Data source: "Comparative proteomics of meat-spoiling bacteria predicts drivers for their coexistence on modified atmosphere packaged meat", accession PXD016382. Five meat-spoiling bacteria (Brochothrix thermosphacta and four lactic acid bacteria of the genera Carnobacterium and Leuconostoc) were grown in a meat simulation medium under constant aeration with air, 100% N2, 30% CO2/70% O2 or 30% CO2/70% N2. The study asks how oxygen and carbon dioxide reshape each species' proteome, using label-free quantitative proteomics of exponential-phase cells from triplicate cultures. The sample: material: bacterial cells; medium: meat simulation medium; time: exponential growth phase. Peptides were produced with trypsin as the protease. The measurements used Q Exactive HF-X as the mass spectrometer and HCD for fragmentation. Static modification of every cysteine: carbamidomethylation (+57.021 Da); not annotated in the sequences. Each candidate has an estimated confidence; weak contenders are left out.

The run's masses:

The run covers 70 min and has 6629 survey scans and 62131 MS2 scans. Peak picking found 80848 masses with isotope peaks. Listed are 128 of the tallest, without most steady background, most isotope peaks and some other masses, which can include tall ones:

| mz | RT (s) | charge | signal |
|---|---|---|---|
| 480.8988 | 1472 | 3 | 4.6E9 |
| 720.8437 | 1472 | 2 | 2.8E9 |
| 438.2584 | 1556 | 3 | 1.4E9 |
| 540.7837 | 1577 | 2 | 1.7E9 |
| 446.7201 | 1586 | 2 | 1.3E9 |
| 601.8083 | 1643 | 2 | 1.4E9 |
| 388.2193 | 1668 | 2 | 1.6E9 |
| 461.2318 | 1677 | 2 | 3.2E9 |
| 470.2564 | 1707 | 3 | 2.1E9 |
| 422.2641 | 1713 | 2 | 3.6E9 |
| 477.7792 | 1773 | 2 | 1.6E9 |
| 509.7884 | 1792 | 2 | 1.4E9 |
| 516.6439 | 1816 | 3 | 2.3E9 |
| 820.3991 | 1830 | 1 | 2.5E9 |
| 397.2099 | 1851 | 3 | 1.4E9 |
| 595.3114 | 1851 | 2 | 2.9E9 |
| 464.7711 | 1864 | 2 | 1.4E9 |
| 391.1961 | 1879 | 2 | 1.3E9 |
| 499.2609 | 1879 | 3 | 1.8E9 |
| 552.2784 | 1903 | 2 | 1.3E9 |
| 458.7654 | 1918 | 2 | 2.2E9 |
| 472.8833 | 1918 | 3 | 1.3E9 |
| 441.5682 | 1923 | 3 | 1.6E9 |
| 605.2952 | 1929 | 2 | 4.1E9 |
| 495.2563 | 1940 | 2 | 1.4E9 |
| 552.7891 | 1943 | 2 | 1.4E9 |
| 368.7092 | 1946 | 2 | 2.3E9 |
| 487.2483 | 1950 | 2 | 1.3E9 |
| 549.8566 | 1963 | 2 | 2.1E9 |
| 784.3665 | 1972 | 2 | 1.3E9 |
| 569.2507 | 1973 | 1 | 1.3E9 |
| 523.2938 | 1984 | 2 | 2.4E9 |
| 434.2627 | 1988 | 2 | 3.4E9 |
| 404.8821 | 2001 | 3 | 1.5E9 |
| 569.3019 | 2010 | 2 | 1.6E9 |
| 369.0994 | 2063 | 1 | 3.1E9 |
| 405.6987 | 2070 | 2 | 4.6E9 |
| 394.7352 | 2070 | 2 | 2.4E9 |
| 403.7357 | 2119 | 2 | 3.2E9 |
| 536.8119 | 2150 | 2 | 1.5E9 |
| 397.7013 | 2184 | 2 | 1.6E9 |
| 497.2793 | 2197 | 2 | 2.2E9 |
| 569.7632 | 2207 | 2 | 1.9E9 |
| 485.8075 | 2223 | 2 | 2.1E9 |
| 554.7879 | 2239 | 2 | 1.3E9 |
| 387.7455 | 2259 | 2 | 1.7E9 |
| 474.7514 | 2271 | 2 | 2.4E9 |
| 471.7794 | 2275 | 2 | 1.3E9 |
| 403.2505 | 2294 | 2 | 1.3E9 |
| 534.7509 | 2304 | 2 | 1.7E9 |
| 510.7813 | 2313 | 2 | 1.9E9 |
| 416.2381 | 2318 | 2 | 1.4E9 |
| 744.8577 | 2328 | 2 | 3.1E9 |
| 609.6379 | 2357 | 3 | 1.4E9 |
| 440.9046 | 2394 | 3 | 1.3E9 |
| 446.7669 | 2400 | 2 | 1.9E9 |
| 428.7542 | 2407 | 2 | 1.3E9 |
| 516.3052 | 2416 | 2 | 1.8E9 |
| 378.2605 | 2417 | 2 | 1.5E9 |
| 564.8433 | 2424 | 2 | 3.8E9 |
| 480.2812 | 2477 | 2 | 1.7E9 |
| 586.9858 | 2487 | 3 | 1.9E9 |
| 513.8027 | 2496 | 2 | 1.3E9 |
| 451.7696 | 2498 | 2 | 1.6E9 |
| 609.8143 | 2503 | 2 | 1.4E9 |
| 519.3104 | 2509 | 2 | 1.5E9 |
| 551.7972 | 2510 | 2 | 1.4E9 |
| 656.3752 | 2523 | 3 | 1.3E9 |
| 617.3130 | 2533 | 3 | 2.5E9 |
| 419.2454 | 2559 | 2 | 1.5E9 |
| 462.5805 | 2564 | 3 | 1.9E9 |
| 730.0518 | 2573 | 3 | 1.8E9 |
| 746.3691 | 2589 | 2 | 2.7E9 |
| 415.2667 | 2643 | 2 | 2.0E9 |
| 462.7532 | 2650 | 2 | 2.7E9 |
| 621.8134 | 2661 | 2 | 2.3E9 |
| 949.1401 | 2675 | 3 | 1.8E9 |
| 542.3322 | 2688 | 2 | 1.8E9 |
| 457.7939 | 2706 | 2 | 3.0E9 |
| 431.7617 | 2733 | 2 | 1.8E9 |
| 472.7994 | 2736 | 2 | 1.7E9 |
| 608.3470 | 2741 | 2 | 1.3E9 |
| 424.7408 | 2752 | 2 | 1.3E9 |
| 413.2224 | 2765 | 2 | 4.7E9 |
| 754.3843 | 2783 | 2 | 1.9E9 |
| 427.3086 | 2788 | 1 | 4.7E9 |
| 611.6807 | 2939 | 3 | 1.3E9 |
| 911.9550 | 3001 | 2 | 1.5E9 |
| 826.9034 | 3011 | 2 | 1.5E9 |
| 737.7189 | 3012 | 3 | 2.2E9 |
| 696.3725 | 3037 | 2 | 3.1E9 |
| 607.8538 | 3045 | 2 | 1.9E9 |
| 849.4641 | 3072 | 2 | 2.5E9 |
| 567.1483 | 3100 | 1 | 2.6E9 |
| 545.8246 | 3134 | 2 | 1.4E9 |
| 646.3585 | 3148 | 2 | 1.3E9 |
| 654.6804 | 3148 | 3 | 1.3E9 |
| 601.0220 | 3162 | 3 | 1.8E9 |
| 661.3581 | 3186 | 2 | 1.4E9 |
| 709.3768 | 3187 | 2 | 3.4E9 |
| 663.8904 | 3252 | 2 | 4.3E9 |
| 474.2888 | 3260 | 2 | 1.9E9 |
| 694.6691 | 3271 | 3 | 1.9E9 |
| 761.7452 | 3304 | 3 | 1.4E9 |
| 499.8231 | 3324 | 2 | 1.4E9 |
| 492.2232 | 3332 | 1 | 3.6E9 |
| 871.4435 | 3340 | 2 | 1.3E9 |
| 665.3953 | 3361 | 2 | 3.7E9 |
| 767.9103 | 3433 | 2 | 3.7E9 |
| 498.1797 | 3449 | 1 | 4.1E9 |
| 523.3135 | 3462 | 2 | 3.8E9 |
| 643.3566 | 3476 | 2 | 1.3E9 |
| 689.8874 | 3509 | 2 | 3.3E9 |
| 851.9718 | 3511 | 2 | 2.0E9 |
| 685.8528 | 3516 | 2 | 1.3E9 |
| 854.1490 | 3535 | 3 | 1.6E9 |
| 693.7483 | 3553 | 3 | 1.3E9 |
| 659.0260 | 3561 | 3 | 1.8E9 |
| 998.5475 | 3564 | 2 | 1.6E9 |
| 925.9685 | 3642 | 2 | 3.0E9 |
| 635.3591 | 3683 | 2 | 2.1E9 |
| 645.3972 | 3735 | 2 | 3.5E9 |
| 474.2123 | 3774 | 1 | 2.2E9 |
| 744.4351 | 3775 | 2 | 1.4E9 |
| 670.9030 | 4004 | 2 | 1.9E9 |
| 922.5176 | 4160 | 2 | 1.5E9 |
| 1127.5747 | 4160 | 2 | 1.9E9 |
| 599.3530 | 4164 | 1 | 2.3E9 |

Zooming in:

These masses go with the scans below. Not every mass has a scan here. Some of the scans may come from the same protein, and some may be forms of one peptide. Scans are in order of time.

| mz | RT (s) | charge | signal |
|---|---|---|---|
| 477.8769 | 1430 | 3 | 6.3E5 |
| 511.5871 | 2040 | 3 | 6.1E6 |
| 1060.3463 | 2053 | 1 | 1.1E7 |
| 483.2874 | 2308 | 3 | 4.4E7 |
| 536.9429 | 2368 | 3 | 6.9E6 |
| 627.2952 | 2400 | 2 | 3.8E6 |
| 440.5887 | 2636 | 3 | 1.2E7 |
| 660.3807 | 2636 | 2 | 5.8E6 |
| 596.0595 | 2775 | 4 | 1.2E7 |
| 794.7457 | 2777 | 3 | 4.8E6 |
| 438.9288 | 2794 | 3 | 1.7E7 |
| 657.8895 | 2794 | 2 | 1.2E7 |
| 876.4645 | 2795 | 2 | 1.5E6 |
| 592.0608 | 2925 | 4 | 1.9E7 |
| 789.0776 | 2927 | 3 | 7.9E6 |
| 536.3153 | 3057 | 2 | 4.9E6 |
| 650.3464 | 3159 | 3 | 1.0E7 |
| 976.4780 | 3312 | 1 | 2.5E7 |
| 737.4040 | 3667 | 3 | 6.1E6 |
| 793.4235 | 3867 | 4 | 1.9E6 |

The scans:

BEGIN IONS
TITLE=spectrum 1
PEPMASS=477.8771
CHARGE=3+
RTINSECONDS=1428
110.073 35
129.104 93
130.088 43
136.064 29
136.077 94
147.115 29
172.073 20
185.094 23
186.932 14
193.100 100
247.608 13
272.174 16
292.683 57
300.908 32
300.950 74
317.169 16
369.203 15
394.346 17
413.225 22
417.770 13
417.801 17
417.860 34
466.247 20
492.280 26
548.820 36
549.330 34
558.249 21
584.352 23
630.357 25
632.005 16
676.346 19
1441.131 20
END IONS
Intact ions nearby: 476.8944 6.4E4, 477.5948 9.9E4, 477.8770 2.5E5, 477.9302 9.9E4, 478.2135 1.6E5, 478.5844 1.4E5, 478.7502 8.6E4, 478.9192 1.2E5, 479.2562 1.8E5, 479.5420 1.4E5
Identified fragments: no ion series assigned
Possible peptides: no peptide assigned

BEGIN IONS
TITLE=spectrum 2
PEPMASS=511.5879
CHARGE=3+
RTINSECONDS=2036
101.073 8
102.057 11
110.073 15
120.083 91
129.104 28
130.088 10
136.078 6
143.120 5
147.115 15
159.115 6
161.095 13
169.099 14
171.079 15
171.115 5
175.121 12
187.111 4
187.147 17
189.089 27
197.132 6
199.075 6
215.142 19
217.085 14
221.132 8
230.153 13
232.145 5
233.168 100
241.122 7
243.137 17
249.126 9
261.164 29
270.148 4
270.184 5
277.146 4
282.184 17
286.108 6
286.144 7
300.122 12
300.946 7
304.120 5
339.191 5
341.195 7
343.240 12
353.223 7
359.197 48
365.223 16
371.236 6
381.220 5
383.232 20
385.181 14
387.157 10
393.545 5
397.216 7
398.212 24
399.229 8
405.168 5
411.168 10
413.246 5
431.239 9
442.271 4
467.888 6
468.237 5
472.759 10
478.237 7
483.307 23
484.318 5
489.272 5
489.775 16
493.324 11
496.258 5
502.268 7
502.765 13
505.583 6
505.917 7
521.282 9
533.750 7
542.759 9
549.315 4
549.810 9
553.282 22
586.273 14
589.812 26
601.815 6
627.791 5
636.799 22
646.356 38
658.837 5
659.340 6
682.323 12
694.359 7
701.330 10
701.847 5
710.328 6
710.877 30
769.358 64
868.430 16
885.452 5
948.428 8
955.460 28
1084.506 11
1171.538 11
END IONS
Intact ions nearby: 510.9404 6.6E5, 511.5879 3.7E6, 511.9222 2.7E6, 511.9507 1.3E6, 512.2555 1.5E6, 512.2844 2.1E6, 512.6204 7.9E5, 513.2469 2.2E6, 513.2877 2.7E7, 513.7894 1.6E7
Identified fragments:
- immonium E, 102.057
- immonium H, 110.073
- immonium F, 120.083
- y1-H2O, 129.104
- y1-NH3, 130.088
- y1, 147.115
- int SV-CO, 159.115
- int TS-CO, 161.095
- int SV-H2O, 169.099
- int TS-H2O, 171.079
- int SV, 187.111
- int TS, 189.089
- int SE-H2O, 199.075
- int SE, 217.085
- int FT-CO, 221.132
- a2, 233.168
- int FT, 249.126
- b2, 261.164
- y5^2, 277.146
- int SES-H2O, 286.108
- int SES, 304.120
- y3, 359.197
- y7^2, 385.181
- int TSES, 405.168
- int SEGH, 411.168
- b4-H2O, 431.239
- y9^2, 478.237
- y4, 496.258
- p-H2O^3, 505.583
- p-NH3^3, 505.917
- y10-H2O^2, 533.750
- y10^2, 542.759
- y5, 553.282
- y11^2, 586.273
- y12-H2O^2, 627.791
- y12^2, 636.799
- y6, 682.323
- y13-H2O^2, 701.330
- y13^2, 710.328
- y7, 769.358
- y8, 868.430
- y9, 955.460
- y10, 1084.506
- y11, 1171.538
Possible peptides:
1. LFTSESVSEGHPDK 0.99
From: S-adenosylmethionine synthase (metK, A0AAW9K2M7)

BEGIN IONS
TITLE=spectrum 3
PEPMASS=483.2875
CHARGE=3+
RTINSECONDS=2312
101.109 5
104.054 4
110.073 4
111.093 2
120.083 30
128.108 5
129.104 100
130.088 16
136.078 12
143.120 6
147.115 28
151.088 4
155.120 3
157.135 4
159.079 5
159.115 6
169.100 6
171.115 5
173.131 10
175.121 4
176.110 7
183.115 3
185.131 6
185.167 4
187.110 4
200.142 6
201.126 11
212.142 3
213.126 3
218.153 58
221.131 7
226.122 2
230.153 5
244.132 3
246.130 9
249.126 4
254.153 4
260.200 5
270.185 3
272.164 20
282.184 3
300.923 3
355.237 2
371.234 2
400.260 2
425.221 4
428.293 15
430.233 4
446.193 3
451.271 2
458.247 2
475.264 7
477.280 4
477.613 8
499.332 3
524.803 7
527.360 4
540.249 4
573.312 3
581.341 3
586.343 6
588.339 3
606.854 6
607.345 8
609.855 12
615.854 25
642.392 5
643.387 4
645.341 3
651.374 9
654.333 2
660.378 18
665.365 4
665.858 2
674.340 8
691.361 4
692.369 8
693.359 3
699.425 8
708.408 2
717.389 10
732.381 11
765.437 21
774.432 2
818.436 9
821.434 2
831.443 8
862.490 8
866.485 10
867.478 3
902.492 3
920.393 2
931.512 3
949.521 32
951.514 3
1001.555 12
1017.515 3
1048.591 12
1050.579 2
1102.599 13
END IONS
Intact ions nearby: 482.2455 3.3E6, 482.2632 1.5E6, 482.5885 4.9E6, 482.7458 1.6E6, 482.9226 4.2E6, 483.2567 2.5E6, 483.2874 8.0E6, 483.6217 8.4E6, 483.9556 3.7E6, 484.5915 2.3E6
Identified fragments:
- a1, 101.109
- y1-H2O, 129.104
- y1-NH3, 130.088
- immonium Y, 136.078
- y1, 147.115
- y2-H2O, 200.142
- y2-NH3, 201.126
- b2-H2O, 212.142
- b2-NH3, 213.126
- y2, 218.153
- b2, 230.153
- int TGL-H2O, 254.153
- int GLV, 270.185
- int TGL, 272.164
- int TGLV, 371.234
- b4, 400.260
- y4, 430.233
- y8^2, 475.264
- p-H2O^3, 477.280
- p-NH3^3, 477.613
- b5, 499.332
- y9^2, 524.803
- y10^2, 581.341
- y5, 586.343
- b11-H2O^2, 606.854
- b11-NH3^2, 607.345
- y11^2, 609.855
- b11^2, 615.854
- b12^2, 651.374
- y12^2, 660.378
- y6, 699.425
- y7, 862.490
- y8-H2O, 931.512
- y8, 949.521
- y9, 1048.591
Possible peptides:
1. KTGLVSYLRPDAK 0.99
From: S-adenosylmethionine synthase (metK, A0AAW9K2M7)

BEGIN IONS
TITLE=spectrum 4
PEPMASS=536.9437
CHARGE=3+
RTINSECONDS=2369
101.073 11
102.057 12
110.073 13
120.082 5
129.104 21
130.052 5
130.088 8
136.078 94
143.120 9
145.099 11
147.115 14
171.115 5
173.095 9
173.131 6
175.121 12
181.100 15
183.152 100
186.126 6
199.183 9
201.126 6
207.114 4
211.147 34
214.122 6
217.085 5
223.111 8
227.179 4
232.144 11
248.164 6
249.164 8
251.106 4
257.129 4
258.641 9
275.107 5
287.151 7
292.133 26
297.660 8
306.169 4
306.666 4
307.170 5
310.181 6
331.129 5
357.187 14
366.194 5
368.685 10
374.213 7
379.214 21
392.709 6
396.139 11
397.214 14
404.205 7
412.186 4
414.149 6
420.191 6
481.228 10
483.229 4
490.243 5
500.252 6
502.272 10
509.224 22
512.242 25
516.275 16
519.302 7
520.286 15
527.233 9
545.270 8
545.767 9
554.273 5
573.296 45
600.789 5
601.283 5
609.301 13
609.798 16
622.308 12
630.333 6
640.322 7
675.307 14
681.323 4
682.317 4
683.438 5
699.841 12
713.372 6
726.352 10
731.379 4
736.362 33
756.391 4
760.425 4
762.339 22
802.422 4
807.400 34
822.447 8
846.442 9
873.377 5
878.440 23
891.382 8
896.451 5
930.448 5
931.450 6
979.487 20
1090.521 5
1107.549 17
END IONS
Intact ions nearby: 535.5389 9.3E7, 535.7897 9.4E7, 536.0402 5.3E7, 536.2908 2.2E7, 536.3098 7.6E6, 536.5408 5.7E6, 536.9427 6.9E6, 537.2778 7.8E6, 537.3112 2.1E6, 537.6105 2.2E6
Identified fragments:
- immonium Q, 101.073
- immonium H, 110.073
- immonium F, 120.082
- immonium Y, 136.078
- int TA-CO, 145.099
- int TA, 173.095
- y1, 175.121
- a2, 183.152
- b2, 211.147
- y2, 232.144
- int QQ, 257.129
- y4^2, 258.641
- y5^2, 287.151
- int YQ, 292.133
- y6^2, 368.685
- b3, 374.213
- y3, 379.214
- y7^2, 404.205
- int YQQ, 420.191
- y9^2, 490.243
- b4, 502.272
- y4, 516.275
- y10-H2O^2, 545.270
- y10-NH3^2, 545.767
- y10^2, 554.273
- y5, 573.296
- y11-H2O^2, 609.301
- y11-NH3^2, 609.798
- b5, 630.333
- y12^2, 699.841
- b6-H2O, 713.372
- b6, 731.379
- y6, 736.362
- b7, 802.422
- y7, 807.400
- y8, 878.440
- y9, 979.487
- y10-NH3, 1090.521
- y10, 1107.549
Possible peptides:
1. PIYQQTAAYGHFGR 0.99
From: S-adenosylmethionine synthase (metK, A0AAW9K2M7)

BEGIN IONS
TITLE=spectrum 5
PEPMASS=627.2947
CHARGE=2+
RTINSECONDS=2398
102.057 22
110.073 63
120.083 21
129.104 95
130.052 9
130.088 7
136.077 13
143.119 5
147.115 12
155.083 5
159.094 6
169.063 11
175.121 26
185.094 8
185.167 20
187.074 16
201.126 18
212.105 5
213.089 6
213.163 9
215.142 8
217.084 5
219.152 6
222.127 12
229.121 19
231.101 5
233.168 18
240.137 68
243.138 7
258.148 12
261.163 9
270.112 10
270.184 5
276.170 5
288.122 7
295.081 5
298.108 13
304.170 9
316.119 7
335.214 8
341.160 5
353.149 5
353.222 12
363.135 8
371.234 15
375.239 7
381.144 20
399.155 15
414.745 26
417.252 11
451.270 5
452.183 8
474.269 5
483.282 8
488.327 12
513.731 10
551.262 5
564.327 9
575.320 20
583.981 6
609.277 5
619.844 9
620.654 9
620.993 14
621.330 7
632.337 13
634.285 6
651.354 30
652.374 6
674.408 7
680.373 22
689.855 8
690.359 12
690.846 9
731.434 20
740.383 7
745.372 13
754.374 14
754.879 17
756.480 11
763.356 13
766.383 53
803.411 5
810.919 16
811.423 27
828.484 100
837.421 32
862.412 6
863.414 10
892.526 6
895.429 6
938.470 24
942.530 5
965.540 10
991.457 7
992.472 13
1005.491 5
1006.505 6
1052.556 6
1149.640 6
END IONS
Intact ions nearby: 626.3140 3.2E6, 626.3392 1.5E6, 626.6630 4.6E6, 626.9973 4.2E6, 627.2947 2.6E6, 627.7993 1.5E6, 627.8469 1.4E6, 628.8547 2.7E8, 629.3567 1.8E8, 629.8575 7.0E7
Identified fragments:
- a1, 102.057
- immonium F, 120.083
- b2-H2O, 169.063
- y1, 175.121
- b2, 187.074
- a3, 288.122
- b3-H2O, 298.108
- b3, 316.119
- b4-H2O, 399.155
- y3, 417.252
- y4, 564.327
- y5, 651.354
- y6, 766.383
- y7, 837.421
- y8, 938.470
Possible peptides:
1. EGETADSFIER 0.99
From: NYN domain-containing protein (RAK27_12700, A0AAW9JRW9)
Probable co-eluting peptide: EKIEDNPSHPGWLVTR (3+), giving b2 258.148, y2 276.170, b3 371.234, y3 375.239, y4 488.327, y5 674.408, y6 731.434, y7 828.484, y8 965.540

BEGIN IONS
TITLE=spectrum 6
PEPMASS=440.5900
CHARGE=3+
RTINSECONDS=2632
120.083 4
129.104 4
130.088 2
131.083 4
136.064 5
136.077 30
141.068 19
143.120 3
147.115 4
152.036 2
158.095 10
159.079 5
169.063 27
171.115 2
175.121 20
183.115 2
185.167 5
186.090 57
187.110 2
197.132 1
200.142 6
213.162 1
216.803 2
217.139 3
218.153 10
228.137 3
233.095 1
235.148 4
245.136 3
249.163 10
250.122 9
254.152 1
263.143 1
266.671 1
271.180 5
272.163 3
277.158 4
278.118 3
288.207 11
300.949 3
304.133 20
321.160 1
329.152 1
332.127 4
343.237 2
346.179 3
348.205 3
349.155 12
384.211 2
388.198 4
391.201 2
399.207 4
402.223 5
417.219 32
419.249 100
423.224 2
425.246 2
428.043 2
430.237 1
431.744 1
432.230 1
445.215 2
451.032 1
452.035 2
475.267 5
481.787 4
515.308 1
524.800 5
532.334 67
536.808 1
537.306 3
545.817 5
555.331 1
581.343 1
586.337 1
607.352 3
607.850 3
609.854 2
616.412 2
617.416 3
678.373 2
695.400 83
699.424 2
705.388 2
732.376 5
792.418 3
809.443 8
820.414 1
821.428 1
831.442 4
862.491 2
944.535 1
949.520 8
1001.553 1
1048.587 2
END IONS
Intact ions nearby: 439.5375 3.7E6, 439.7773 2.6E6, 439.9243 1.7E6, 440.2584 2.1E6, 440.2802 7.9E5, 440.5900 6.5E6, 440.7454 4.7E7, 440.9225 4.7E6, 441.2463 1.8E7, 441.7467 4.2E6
Against scan 3, the neutral mass is about 128.09 Da lighter. Shared peaks include that scan's y6, y7, y8, y8^2, y9, y9^2, y10^2 and y11^2. Moved by the same mass: scan 3's b4 to 272.163 (b3 here).
Identified fragments:
- y1-H2O, 129.104
- y1-NH3, 130.088
- a2, 131.083
- immonium Y, 136.077
- b2-H2O, 141.068
- y1, 147.115
- b2, 159.079
- y2-H2O, 200.142
- y2, 218.153
- b3-H2O, 254.152
- b3, 272.163
- y4, 430.237
- y7^2, 431.744
- y8^2, 475.267
- y9^2, 524.800
- y10^2, 581.343
- y5, 586.337
- y11^2, 609.854
- y6, 699.424
- y7, 862.491
- y8, 949.520
- y9, 1048.587
Possible peptides:
1. TGLVSYLRPDAK 0.99
From: S-adenosylmethionine synthase (metK, A0AAW9K2M7)
Probable co-eluting peptide: ANYIMLR (2+), giving y1 175.121, b2 186.090, y2 288.207, b3 349.155, y3 419.249, y4 532.334, y5 695.400, y6 809.443

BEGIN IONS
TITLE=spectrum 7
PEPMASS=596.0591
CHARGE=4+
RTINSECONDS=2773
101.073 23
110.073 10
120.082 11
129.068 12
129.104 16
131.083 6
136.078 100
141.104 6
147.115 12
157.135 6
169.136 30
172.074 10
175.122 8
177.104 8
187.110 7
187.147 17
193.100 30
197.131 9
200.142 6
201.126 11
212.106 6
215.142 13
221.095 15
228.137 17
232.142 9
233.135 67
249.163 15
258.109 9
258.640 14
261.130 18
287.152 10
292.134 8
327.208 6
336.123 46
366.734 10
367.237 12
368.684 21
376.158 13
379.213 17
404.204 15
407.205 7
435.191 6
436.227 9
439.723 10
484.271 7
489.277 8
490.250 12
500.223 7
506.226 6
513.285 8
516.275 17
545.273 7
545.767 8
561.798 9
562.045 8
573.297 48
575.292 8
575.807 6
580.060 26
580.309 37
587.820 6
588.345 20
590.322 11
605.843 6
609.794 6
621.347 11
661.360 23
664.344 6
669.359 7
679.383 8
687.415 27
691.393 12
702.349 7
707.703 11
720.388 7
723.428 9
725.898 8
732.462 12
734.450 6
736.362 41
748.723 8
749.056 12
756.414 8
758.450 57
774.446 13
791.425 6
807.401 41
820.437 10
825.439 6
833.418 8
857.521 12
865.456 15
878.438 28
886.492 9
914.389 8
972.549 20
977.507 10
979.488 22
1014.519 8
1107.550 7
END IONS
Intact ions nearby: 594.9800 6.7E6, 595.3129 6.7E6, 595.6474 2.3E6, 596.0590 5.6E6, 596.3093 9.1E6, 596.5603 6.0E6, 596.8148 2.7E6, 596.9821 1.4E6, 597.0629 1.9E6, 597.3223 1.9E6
Against scan 4, the neutral mass is about 772.40 Da heavier. Recurring here: that scan's y6, y6^2, y7, y7^2, y8, y9, y9^2 and y10.
Identified fragments:
- immonium Q, 101.073
- immonium H, 110.073
- immonium F, 120.082
- immonium Y, 136.078
- y1, 175.122
- b2-CH4SO, 197.131
- y2, 232.142
- a2, 233.135
- y4^2, 258.640
- b2, 261.130
- y5^2, 287.152
- int AYG, 292.134
- y6^2, 368.684
- b3, 376.158
- y3, 379.213
- y7^2, 404.204
- y8^2, 439.723
- y9^2, 490.250
- int DLQR, 513.285
- y4, 516.275
- y10-H2O^2, 545.273
- y10-NH3^2, 545.767
- y5, 573.297
- p-CH4SO^4, 580.060
- p-CH4SO^4+i, 580.309
- y11-NH3^2, 609.794
- y17^3, 669.359
- y18^3, 707.703
- y6, 736.362
- y7, 807.401
- y8, 878.438
- y9, 979.488
- y10, 1107.550
Possible peptides:
1. M[Oxidation]LDLQRPIYQQTAAYGHFGR 0.99
From: S-adenosylmethionine synthase (metK, A0AAW9K2M7)
Probable co-eluting peptide: GYDVAVVDNLK (2+), giving y1 147.115, b2 221.095, b3 336.123, b4 435.191, y4 489.277, y5 588.345, y6 687.415, y7 758.450, y8 857.521, y9 972.549

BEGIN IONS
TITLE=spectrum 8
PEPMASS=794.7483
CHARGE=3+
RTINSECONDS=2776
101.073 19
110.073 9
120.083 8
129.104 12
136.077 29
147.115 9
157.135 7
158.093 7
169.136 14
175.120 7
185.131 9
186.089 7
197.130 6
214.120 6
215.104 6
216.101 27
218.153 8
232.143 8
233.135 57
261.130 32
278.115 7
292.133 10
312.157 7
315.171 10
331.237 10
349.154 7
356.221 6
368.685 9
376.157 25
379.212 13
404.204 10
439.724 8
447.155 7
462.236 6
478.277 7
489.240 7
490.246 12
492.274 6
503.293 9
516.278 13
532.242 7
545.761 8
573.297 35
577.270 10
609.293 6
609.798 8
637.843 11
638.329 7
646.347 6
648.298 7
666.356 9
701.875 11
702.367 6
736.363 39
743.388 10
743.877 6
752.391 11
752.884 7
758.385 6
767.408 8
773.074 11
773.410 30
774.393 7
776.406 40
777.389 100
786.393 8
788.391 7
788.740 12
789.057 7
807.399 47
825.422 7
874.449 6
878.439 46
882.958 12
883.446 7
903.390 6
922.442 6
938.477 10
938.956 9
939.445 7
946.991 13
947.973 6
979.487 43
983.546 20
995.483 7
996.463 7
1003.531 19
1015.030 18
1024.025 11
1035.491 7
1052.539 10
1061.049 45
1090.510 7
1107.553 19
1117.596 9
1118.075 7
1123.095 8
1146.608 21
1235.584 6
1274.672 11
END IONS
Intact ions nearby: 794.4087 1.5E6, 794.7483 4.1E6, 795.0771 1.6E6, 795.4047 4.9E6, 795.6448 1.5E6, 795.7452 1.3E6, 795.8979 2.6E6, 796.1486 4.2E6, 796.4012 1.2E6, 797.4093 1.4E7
Identified fragments:
- immonium Q, 101.073
- immonium H, 110.073
- immonium F, 120.083
- immonium Y, 136.077
- y1-NH3, 158.093
- y1, 175.120
- b2-CH4SO, 197.130
- y2, 232.143
- a2, 233.135
- b2, 261.130
- int YQ, 292.133
- b3-CH4SO, 312.157
- y6^2, 368.685
- b3, 376.157
- y3, 379.212
- y7^2, 404.204
- y8^2, 439.724
- b4, 489.240
- y9^2, 490.246
- b8^2, 492.274
- y4, 516.278
- y10-NH3^2, 545.761
- y5, 573.297
- y11-H2O^2, 609.293
- y11-NH3^2, 609.798
- b10^2, 637.843
- b11^2, 701.875
- y6, 736.363
- b12-H2O^2, 743.388
- b12-NH3^2, 743.877
- b12^2, 752.391
- p-CH4SO^3, 773.074
- b6, 773.410
- p-H2O^3, 788.391
- p-NH3^3, 788.740
- y7, 807.399
- y15-NH3^2, 874.449
- y8, 878.439
- y15^2, 882.958
- y16-NH3^2, 938.477
- y16^2, 946.991
- y9, 979.487
- b8, 983.546
- y17^2, 1003.531
- y18-NH3^2, 1052.539
- y18^2, 1061.049
- y10-NH3, 1090.510
- y10, 1107.553
- y19^2, 1117.596
- b9, 1146.608
- y11, 1235.584
- b10, 1274.672
Possible peptides:
1. M[Oxidation]LDLQRPIYQQTAAYGHFGR isolated at M+1 0.99
From: S-adenosylmethionine synthase (metK, A0AAW9K2M7)

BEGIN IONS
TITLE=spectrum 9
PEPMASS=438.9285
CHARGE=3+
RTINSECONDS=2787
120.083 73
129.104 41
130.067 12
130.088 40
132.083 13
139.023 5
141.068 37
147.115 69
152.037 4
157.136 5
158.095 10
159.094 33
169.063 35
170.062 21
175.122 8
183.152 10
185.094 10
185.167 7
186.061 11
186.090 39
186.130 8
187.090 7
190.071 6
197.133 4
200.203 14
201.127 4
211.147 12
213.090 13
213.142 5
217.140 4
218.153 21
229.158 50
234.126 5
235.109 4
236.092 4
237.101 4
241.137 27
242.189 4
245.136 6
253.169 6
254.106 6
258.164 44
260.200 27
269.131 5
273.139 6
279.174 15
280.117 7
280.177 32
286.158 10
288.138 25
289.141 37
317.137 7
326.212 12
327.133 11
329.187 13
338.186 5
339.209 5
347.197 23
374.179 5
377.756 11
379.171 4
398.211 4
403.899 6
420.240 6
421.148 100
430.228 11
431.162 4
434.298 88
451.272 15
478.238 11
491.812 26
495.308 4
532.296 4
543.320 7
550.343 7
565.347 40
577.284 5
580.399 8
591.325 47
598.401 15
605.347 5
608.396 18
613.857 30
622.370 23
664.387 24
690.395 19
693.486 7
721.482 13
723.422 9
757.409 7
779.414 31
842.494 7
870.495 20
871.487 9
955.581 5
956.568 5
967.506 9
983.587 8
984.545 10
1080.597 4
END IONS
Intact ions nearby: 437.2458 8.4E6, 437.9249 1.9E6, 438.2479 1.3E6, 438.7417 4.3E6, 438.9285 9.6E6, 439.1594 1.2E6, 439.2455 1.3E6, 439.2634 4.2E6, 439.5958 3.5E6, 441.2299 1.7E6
Identified fragments:
- immonium F, 120.083
- y1-H2O, 129.104
- y1-NH3, 130.088
- y1, 147.115
- a2, 158.095
- b2-NH3, 169.063
- b2, 186.090
- y2-H2O, 242.189
- y2, 260.200
- int PAGI, 339.209
- y7^2, 377.756
- b4-NH3, 431.162
- y8^2, 434.298
- y9^2, 491.812
- int FDLR, 532.296
- y10^2, 565.347
- y6, 598.401
- y11-NH3^2, 613.857
- y11^2, 622.370
Possible peptides:
1. ANFDLRPAGIIK 0.99
From: S-adenosylmethionine synthase (metK, A0AAW9K2M7)

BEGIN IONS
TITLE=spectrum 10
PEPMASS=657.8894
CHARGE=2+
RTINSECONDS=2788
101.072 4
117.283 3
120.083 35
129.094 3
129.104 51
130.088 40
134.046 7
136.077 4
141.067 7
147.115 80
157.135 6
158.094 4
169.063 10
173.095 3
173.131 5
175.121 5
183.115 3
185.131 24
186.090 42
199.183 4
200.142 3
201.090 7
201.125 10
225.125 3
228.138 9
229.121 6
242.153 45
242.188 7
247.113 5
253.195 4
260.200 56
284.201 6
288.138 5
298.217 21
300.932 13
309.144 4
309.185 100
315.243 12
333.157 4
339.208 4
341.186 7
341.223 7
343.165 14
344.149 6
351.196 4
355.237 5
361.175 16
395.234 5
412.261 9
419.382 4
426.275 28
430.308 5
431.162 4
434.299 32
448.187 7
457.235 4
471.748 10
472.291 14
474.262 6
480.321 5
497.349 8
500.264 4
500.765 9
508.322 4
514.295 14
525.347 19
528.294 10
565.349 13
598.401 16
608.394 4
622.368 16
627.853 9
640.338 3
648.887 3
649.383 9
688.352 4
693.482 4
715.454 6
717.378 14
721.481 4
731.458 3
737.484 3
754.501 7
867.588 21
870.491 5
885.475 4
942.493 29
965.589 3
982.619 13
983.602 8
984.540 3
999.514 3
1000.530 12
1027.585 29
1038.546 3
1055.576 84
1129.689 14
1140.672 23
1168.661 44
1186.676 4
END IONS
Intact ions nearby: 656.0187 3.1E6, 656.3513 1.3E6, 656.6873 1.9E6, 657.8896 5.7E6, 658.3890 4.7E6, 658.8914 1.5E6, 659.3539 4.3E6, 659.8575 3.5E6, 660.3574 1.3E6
Same neutral mass as scan 9, in a different charge state and at about the same time. Shared peaks include that scan's b2, y1, y2, y6, y8^2, y10^2 and y11^2.
Identified fragments:
- immonium F, 120.083
- y1-H2O, 129.104
- y1-NH3, 130.088
- y1, 147.115
- a2, 158.094
- b2-NH3, 169.063
- b2, 186.090
- int DL-CO, 201.125
- int DL, 229.121
- int AGI, 242.153
- y2-H2O, 242.188
- y2, 260.200
- int GII, 284.201
- b3, 333.157
- int PAGI, 339.208
- int AGII, 355.237
- y4, 430.308
- b4-NH3, 431.162
- y8^2, 434.299
- b4, 448.187
- b9^2, 471.748
- b10^2, 528.294
- y10^2, 565.349
- y6, 598.401
- y11^2, 622.368
- p-H2O^2, 648.887
- b6, 717.378
- y7-NH3, 737.484
- y7, 754.501
- y8, 867.588
- b8, 885.475
- b9, 942.493
- y9-NH3, 965.589
- y9, 982.619
- a10, 1027.585
- b10-NH3, 1038.546
- b10, 1055.576
- y10, 1129.689
- a11, 1140.672
- b11, 1168.661
Possible peptides:
1. ANFDLRPAGIIK 0.99
From: S-adenosylmethionine synthase (metK, A0AAW9K2M7)

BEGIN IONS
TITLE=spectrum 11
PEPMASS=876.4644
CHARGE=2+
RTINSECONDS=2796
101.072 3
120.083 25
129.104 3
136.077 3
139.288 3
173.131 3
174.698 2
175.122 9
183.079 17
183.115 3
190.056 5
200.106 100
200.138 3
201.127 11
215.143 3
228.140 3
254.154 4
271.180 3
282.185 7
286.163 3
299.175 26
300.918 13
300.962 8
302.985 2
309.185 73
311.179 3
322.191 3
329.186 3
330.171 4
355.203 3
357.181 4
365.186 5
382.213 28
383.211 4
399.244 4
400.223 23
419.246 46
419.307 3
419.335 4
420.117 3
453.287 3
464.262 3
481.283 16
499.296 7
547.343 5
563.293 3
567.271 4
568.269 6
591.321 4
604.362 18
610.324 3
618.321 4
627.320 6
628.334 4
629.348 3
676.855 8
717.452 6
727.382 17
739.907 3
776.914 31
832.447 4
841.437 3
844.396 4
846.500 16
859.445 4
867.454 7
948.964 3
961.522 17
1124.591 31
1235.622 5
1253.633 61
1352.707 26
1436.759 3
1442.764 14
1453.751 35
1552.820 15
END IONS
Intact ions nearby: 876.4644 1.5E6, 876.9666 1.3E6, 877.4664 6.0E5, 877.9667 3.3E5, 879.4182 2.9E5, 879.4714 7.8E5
Identified fragments:
- immonium Q, 101.072
- immonium F, 120.083
- immonium Y, 136.077
- int VT-CO, 173.131
- y1, 175.122
- b2-NH3, 183.079
- int VT-H2O, 183.115
- b2, 200.106
- int VT, 201.127
- a3, 271.180
- b3, 299.175
- y2, 322.191
- int QVT, 329.186
- int TVE, 330.171
- b4-H2O, 382.213
- b4, 400.223
- y3, 419.246
- b5-H2O, 481.283
- b5, 499.296
- y4, 547.343
- y5, 604.362
- b6-H2O, 610.324
- y10-H2O^2, 618.321
- y10^2, 627.320
- b6, 628.334
- y11^2, 676.855
- y6, 717.452
- y12^2, 727.382
- y13^2, 776.914
- y7, 846.500
- p-H2O^2, 867.454
- y8, 961.522
- y9, 1124.591
- y10-H2O, 1235.622
- y10, 1253.633
- y11, 1352.707
- y12, 1453.751
- y13, 1552.820
Possible peptides:
1. AQVTVEYDELGKPFR 0.99
From: S-adenosylmethionine synthase (metK, A0AAW9K2M7)

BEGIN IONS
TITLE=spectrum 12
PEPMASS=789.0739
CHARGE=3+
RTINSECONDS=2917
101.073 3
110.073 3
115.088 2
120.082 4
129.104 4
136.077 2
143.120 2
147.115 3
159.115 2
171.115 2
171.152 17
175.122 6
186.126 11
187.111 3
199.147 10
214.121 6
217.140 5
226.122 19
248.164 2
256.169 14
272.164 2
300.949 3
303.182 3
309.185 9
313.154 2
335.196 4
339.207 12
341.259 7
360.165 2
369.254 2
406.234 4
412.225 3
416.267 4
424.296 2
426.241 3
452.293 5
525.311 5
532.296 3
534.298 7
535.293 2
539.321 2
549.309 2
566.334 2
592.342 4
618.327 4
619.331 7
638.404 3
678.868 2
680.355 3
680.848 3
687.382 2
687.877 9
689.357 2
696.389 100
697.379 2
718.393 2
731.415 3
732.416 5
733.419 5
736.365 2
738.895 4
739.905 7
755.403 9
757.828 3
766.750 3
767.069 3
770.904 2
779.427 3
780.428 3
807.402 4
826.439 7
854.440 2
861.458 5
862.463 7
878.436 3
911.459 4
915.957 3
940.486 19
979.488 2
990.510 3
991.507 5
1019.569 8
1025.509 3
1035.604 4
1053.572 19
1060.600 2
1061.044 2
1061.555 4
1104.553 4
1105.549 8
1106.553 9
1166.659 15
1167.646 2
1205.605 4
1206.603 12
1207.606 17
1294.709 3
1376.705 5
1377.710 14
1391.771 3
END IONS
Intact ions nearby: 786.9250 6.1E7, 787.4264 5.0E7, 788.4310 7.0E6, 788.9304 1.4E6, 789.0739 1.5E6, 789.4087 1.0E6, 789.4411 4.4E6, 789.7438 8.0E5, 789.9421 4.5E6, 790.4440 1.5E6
Relative to scan 7, this peptide measures about 16.01 Da lighter. The peaks in common include that scan's y1, y6, y7, y8 and y9.
Identified fragments:
- immonium Q, 101.073
- immonium H, 110.073
- immonium F, 120.082
- immonium Y, 136.077
- y1, 175.122
- a2, 217.140
- b3, 360.165
- y6, 736.365
- b13-H2O^2, 770.904
- y7, 807.402
- y8, 878.436
- y9, 979.488
- y18^2, 1061.044
- y18^2+i, 1061.555
Possible peptides:
1. MLDLQRPIYQQTAAYGHFGR 0.90
From: S-adenosylmethionine synthase (metK, A0AAW9K2M7)

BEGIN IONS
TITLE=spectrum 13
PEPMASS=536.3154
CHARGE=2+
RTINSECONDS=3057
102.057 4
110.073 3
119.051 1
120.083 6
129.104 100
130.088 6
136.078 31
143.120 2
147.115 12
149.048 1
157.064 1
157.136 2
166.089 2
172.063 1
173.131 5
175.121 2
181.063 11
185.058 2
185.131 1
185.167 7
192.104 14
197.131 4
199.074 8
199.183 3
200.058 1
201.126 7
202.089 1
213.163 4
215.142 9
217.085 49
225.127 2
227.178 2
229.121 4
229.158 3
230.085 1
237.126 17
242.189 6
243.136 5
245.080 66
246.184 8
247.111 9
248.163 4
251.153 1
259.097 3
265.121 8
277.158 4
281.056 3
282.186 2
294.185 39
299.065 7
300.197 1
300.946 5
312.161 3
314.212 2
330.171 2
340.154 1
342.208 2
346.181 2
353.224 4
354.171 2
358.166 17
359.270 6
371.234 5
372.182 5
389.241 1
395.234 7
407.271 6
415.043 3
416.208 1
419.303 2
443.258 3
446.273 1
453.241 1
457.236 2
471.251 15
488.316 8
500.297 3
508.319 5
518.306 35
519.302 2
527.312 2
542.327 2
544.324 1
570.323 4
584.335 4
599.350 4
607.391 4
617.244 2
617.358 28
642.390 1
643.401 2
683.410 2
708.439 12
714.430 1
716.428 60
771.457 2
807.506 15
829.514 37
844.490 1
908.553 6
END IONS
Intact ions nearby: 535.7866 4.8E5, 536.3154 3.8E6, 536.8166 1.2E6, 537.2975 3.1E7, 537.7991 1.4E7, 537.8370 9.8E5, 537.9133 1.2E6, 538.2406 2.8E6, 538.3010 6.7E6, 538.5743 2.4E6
Identified fragments:
- immonium F, 120.083
- y1-H2O, 129.104
- y1-NH3, 130.088
- immonium Y, 136.078
- y1, 147.115
- a2, 237.126
- b2-H2O, 247.111
- y2, 248.163
- b2, 265.121
- b3-H2O, 346.181
- y3, 395.234
- y8-NH3^2, 446.273
- y4, 508.319
- p-H2O^2, 527.312
- y5, 607.391
- y6, 708.439
- y7, 807.506
- y8, 908.553
Possible peptides:
1. YTVTVIFTK 0.99
From: NYN domain-containing protein (RAK27_12700, A0AAW9JRW9)
Probable co-eluting peptide: DEIVEELVK (2+), giving b2 245.080, y2 246.184, b3 358.166, y3 359.270, b4 457.236, y4 488.316, y5 617.358, y6 716.428, y7 829.514

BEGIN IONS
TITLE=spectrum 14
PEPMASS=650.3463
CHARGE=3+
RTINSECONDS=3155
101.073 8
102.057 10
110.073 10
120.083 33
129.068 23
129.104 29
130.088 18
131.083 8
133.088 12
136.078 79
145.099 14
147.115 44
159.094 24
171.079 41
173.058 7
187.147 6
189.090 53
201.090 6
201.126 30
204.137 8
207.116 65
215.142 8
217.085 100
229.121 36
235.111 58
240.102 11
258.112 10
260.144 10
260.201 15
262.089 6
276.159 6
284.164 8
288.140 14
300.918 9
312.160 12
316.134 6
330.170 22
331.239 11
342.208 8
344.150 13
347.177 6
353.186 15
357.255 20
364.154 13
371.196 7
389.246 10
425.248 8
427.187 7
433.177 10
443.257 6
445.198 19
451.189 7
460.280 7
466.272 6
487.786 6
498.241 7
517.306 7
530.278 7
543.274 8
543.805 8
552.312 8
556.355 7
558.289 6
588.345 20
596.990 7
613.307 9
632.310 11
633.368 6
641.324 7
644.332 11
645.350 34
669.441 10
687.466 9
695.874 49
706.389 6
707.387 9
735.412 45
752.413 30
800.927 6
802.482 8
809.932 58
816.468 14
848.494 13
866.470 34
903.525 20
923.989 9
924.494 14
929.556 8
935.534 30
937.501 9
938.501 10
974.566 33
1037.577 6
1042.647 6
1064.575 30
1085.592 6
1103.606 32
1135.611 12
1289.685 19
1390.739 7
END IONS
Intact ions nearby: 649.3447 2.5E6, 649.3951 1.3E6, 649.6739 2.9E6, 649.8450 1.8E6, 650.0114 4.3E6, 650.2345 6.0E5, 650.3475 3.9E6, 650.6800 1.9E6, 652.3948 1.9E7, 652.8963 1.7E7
Identified fragments:
- immonium E, 102.057
- y1-H2O, 129.104
- y1-NH3, 130.088
- y1, 147.115
- immonium W, 159.094
- int LT-CO, 187.147
- a2, 189.090
- int EA, 201.090
- int DI-CO, 201.126
- int LT, 215.142
- b2, 217.085
- int DI, 229.121
- int TW-CO, 260.144
- y2, 260.201
- int TW, 288.140
- b3-H2O, 312.160
- int WE, 316.134
- b3, 330.170
- y3, 331.239
- int IDL, 342.208
- int DID, 344.150
- b4-H2O, 427.187
- y4-NH3, 443.257
- b4, 445.198
- y4, 460.280
- y9^2, 487.786
- y10^2, 552.312
- b5, 558.289
- b6-H2O, 641.324
- p-NH3^3, 644.332
- y11^2, 645.350
- y6-H2O, 669.441
- y12^2, 695.874
- y13^2, 752.413
- y14-H2O^2, 800.927
- y7, 802.482
- y14^2, 809.932
- y15^2, 866.470
- y8, 903.525
- y16^2, 923.989
- y16^2+i, 924.494
- y9, 974.566
- y10-H2O, 1085.592
- y10, 1103.606
- y11, 1289.685
- y12, 1390.739
Possible peptides:
1. TDIDLTWEATDKVEALK isolated at M+1 0.99
From: S-adenosylmethionine synthase (metK, A0AAW9K2M7)

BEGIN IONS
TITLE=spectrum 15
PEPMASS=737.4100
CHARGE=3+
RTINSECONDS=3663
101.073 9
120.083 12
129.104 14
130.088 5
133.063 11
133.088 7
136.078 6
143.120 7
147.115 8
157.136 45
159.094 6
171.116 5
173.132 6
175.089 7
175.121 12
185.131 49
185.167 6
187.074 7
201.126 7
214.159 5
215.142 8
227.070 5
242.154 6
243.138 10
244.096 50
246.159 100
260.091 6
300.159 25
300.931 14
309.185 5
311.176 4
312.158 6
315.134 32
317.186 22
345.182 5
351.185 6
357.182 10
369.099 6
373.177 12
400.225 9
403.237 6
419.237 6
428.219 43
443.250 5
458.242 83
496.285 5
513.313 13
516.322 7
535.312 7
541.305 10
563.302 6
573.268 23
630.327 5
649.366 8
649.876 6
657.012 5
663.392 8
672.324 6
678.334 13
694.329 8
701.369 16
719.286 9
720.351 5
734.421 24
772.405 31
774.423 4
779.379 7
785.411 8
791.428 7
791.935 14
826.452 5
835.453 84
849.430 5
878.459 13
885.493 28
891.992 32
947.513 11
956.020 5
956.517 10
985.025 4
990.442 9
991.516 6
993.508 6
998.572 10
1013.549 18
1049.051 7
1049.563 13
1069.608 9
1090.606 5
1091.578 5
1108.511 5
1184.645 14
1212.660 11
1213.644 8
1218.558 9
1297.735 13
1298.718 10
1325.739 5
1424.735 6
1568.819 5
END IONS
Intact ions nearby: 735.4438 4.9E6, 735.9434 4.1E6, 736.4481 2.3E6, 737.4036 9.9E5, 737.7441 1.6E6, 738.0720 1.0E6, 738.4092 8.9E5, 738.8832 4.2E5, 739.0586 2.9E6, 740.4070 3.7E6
Identified fragments:
- immonium Q, 101.073
- int GI-CO, 143.120
- a2, 157.136
- int GI, 171.116
- int IS-CO, 173.132
- y1, 175.121
- b2, 185.131
- int AD, 187.074
- int IS, 201.126
- int QI-CO, 214.159
- int QI, 242.154
- int DQ, 244.096
- y2, 246.159
- int SDG, 260.091
- b3, 300.159
- int ADQ, 315.134
- y6^2, 351.185
- int DQI, 357.182
- int ISDG, 373.177
- a4, 400.225
- b4, 428.219
- y8^2, 443.250
- y4, 458.242
- a5, 513.313
- y10^2, 535.312
- b5, 541.305
- y5, 573.268
- y12^2, 649.366
- y6, 701.369
- y14^2, 734.421
- y7, 772.405
- y15^2, 791.935
- y16-H2O^2, 826.452
- y16^2, 835.453
- y8, 885.493
- y17^2, 891.992
- y18-NH3^2, 947.513
- y18^2, 956.020
- y18^2+i, 956.517
- y9, 998.572
- y19^2, 1013.549
- y20^2, 1049.051
- y10, 1069.608
- y11, 1184.645
- y12, 1297.735
Possible peptides:
1. IADQISDGILDAILAKDPDAR 0.90
From: S-adenosylmethionine synthase (metK, A0AAW9K2M7)

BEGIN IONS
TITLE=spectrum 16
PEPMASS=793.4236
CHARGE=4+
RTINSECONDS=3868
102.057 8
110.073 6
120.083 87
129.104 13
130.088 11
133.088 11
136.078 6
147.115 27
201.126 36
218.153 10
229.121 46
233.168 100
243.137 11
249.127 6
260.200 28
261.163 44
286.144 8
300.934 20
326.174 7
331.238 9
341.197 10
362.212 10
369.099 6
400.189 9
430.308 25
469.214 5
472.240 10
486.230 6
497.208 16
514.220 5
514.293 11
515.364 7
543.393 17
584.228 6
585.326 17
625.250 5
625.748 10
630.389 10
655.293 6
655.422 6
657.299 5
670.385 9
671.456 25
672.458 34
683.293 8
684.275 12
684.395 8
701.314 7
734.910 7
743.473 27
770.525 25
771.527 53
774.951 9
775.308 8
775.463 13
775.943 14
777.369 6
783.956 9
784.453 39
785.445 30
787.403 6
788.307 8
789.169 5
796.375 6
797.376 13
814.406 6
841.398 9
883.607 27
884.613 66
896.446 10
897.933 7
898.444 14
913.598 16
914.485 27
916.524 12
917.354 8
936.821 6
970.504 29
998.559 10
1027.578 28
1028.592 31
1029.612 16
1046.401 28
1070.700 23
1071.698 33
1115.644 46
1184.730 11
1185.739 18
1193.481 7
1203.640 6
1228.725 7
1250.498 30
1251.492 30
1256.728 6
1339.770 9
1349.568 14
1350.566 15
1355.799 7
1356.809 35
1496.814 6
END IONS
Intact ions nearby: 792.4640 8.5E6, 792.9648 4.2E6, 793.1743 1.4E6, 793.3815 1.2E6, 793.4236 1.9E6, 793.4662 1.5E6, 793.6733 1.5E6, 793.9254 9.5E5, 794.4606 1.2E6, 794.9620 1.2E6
Identified fragments:
- immonium E, 102.057
- immonium H, 110.073
- immonium F, 120.083
- y1-H2O, 129.104
- y1-NH3, 130.088
- y1, 147.115
- y2-NH3, 201.126
- y2, 218.153
- a2, 233.168
- b2, 261.163
- int DGI, 286.144
- y3, 331.238
- b3, 362.212
- y5, 515.364
- y6, 630.389
- y13-NH3^2, 670.385
- y7, 743.473
- b15^2, 814.406
- b17-H2O^2, 898.444
- y27^3, 936.821
- y28^3, 970.504
- y19^2, 998.559
- y11, 1115.644
- y23^2, 1203.640
- y12, 1228.725
- y13-NH3, 1339.770
Possible peptides:
1. LFTSESVSEGHPDKIADQISDGILDAILAK isolated at M+1 0.90
From: S-adenosylmethionine synthase (metK, A0AAW9K2M7)

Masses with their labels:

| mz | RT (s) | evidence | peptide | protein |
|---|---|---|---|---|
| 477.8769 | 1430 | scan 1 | no label | - |
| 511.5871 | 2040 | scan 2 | LFTSESVSEGHPDK | metK |
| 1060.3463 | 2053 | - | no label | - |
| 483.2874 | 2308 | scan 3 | KTGLVSYLRPDAK | metK |
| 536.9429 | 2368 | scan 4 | PIYQQTAAYGHFGR | metK |
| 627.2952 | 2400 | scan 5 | EGETADSFIER | NYN domain-containing protein (A0AAW9JRW9) |
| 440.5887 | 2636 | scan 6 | TGLVSYLRPDAK | metK |
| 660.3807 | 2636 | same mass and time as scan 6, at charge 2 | TGLVSYLRPDAK | metK |
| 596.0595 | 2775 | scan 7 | M[Oxidation]LDLQRPIYQQTAAYGHFGR | metK |
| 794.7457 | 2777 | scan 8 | M[Oxidation]LDLQRPIYQQTAAYGHFGR isolated at M+1 | metK |
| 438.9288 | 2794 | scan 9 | ANFDLRPAGIIK | metK |
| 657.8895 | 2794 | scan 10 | ANFDLRPAGIIK | metK |
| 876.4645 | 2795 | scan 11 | AQVTVEYDELGKPFR | metK |
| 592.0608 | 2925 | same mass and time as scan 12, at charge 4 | MLDLQRPIYQQTAAYGHFGR | metK |
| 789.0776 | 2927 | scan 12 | MLDLQRPIYQQTAAYGHFGR | metK |
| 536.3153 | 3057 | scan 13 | YTVTVIFTK | NYN domain-containing protein (A0AAW9JRW9) |
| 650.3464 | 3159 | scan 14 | TDIDLTWEATDKVEALK isolated at M+1 | metK |
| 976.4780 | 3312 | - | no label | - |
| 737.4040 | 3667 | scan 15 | IADQISDGILDAILAKDPDAR | metK |
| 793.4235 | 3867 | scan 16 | LFTSESVSEGHPDKIADQISDGILDAILAK isolated at M+1 | metK |

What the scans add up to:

- Scans 2, 3, 4, 6, 7, 8, 9, 10, 11, 12, 14, 15 and 16: 10 peptides of S-adenosylmethionine synthase (metK, A0AAW9K2M7). These scans cover residues 6-40, 164-191 and 343-391 of its 396 residues.
- Scans 5 and 13: 2 peptides of NYN domain-containing protein (RAK27_12700, A0AAW9JRW9). These scans cover residues 70-89 of its 180 residues.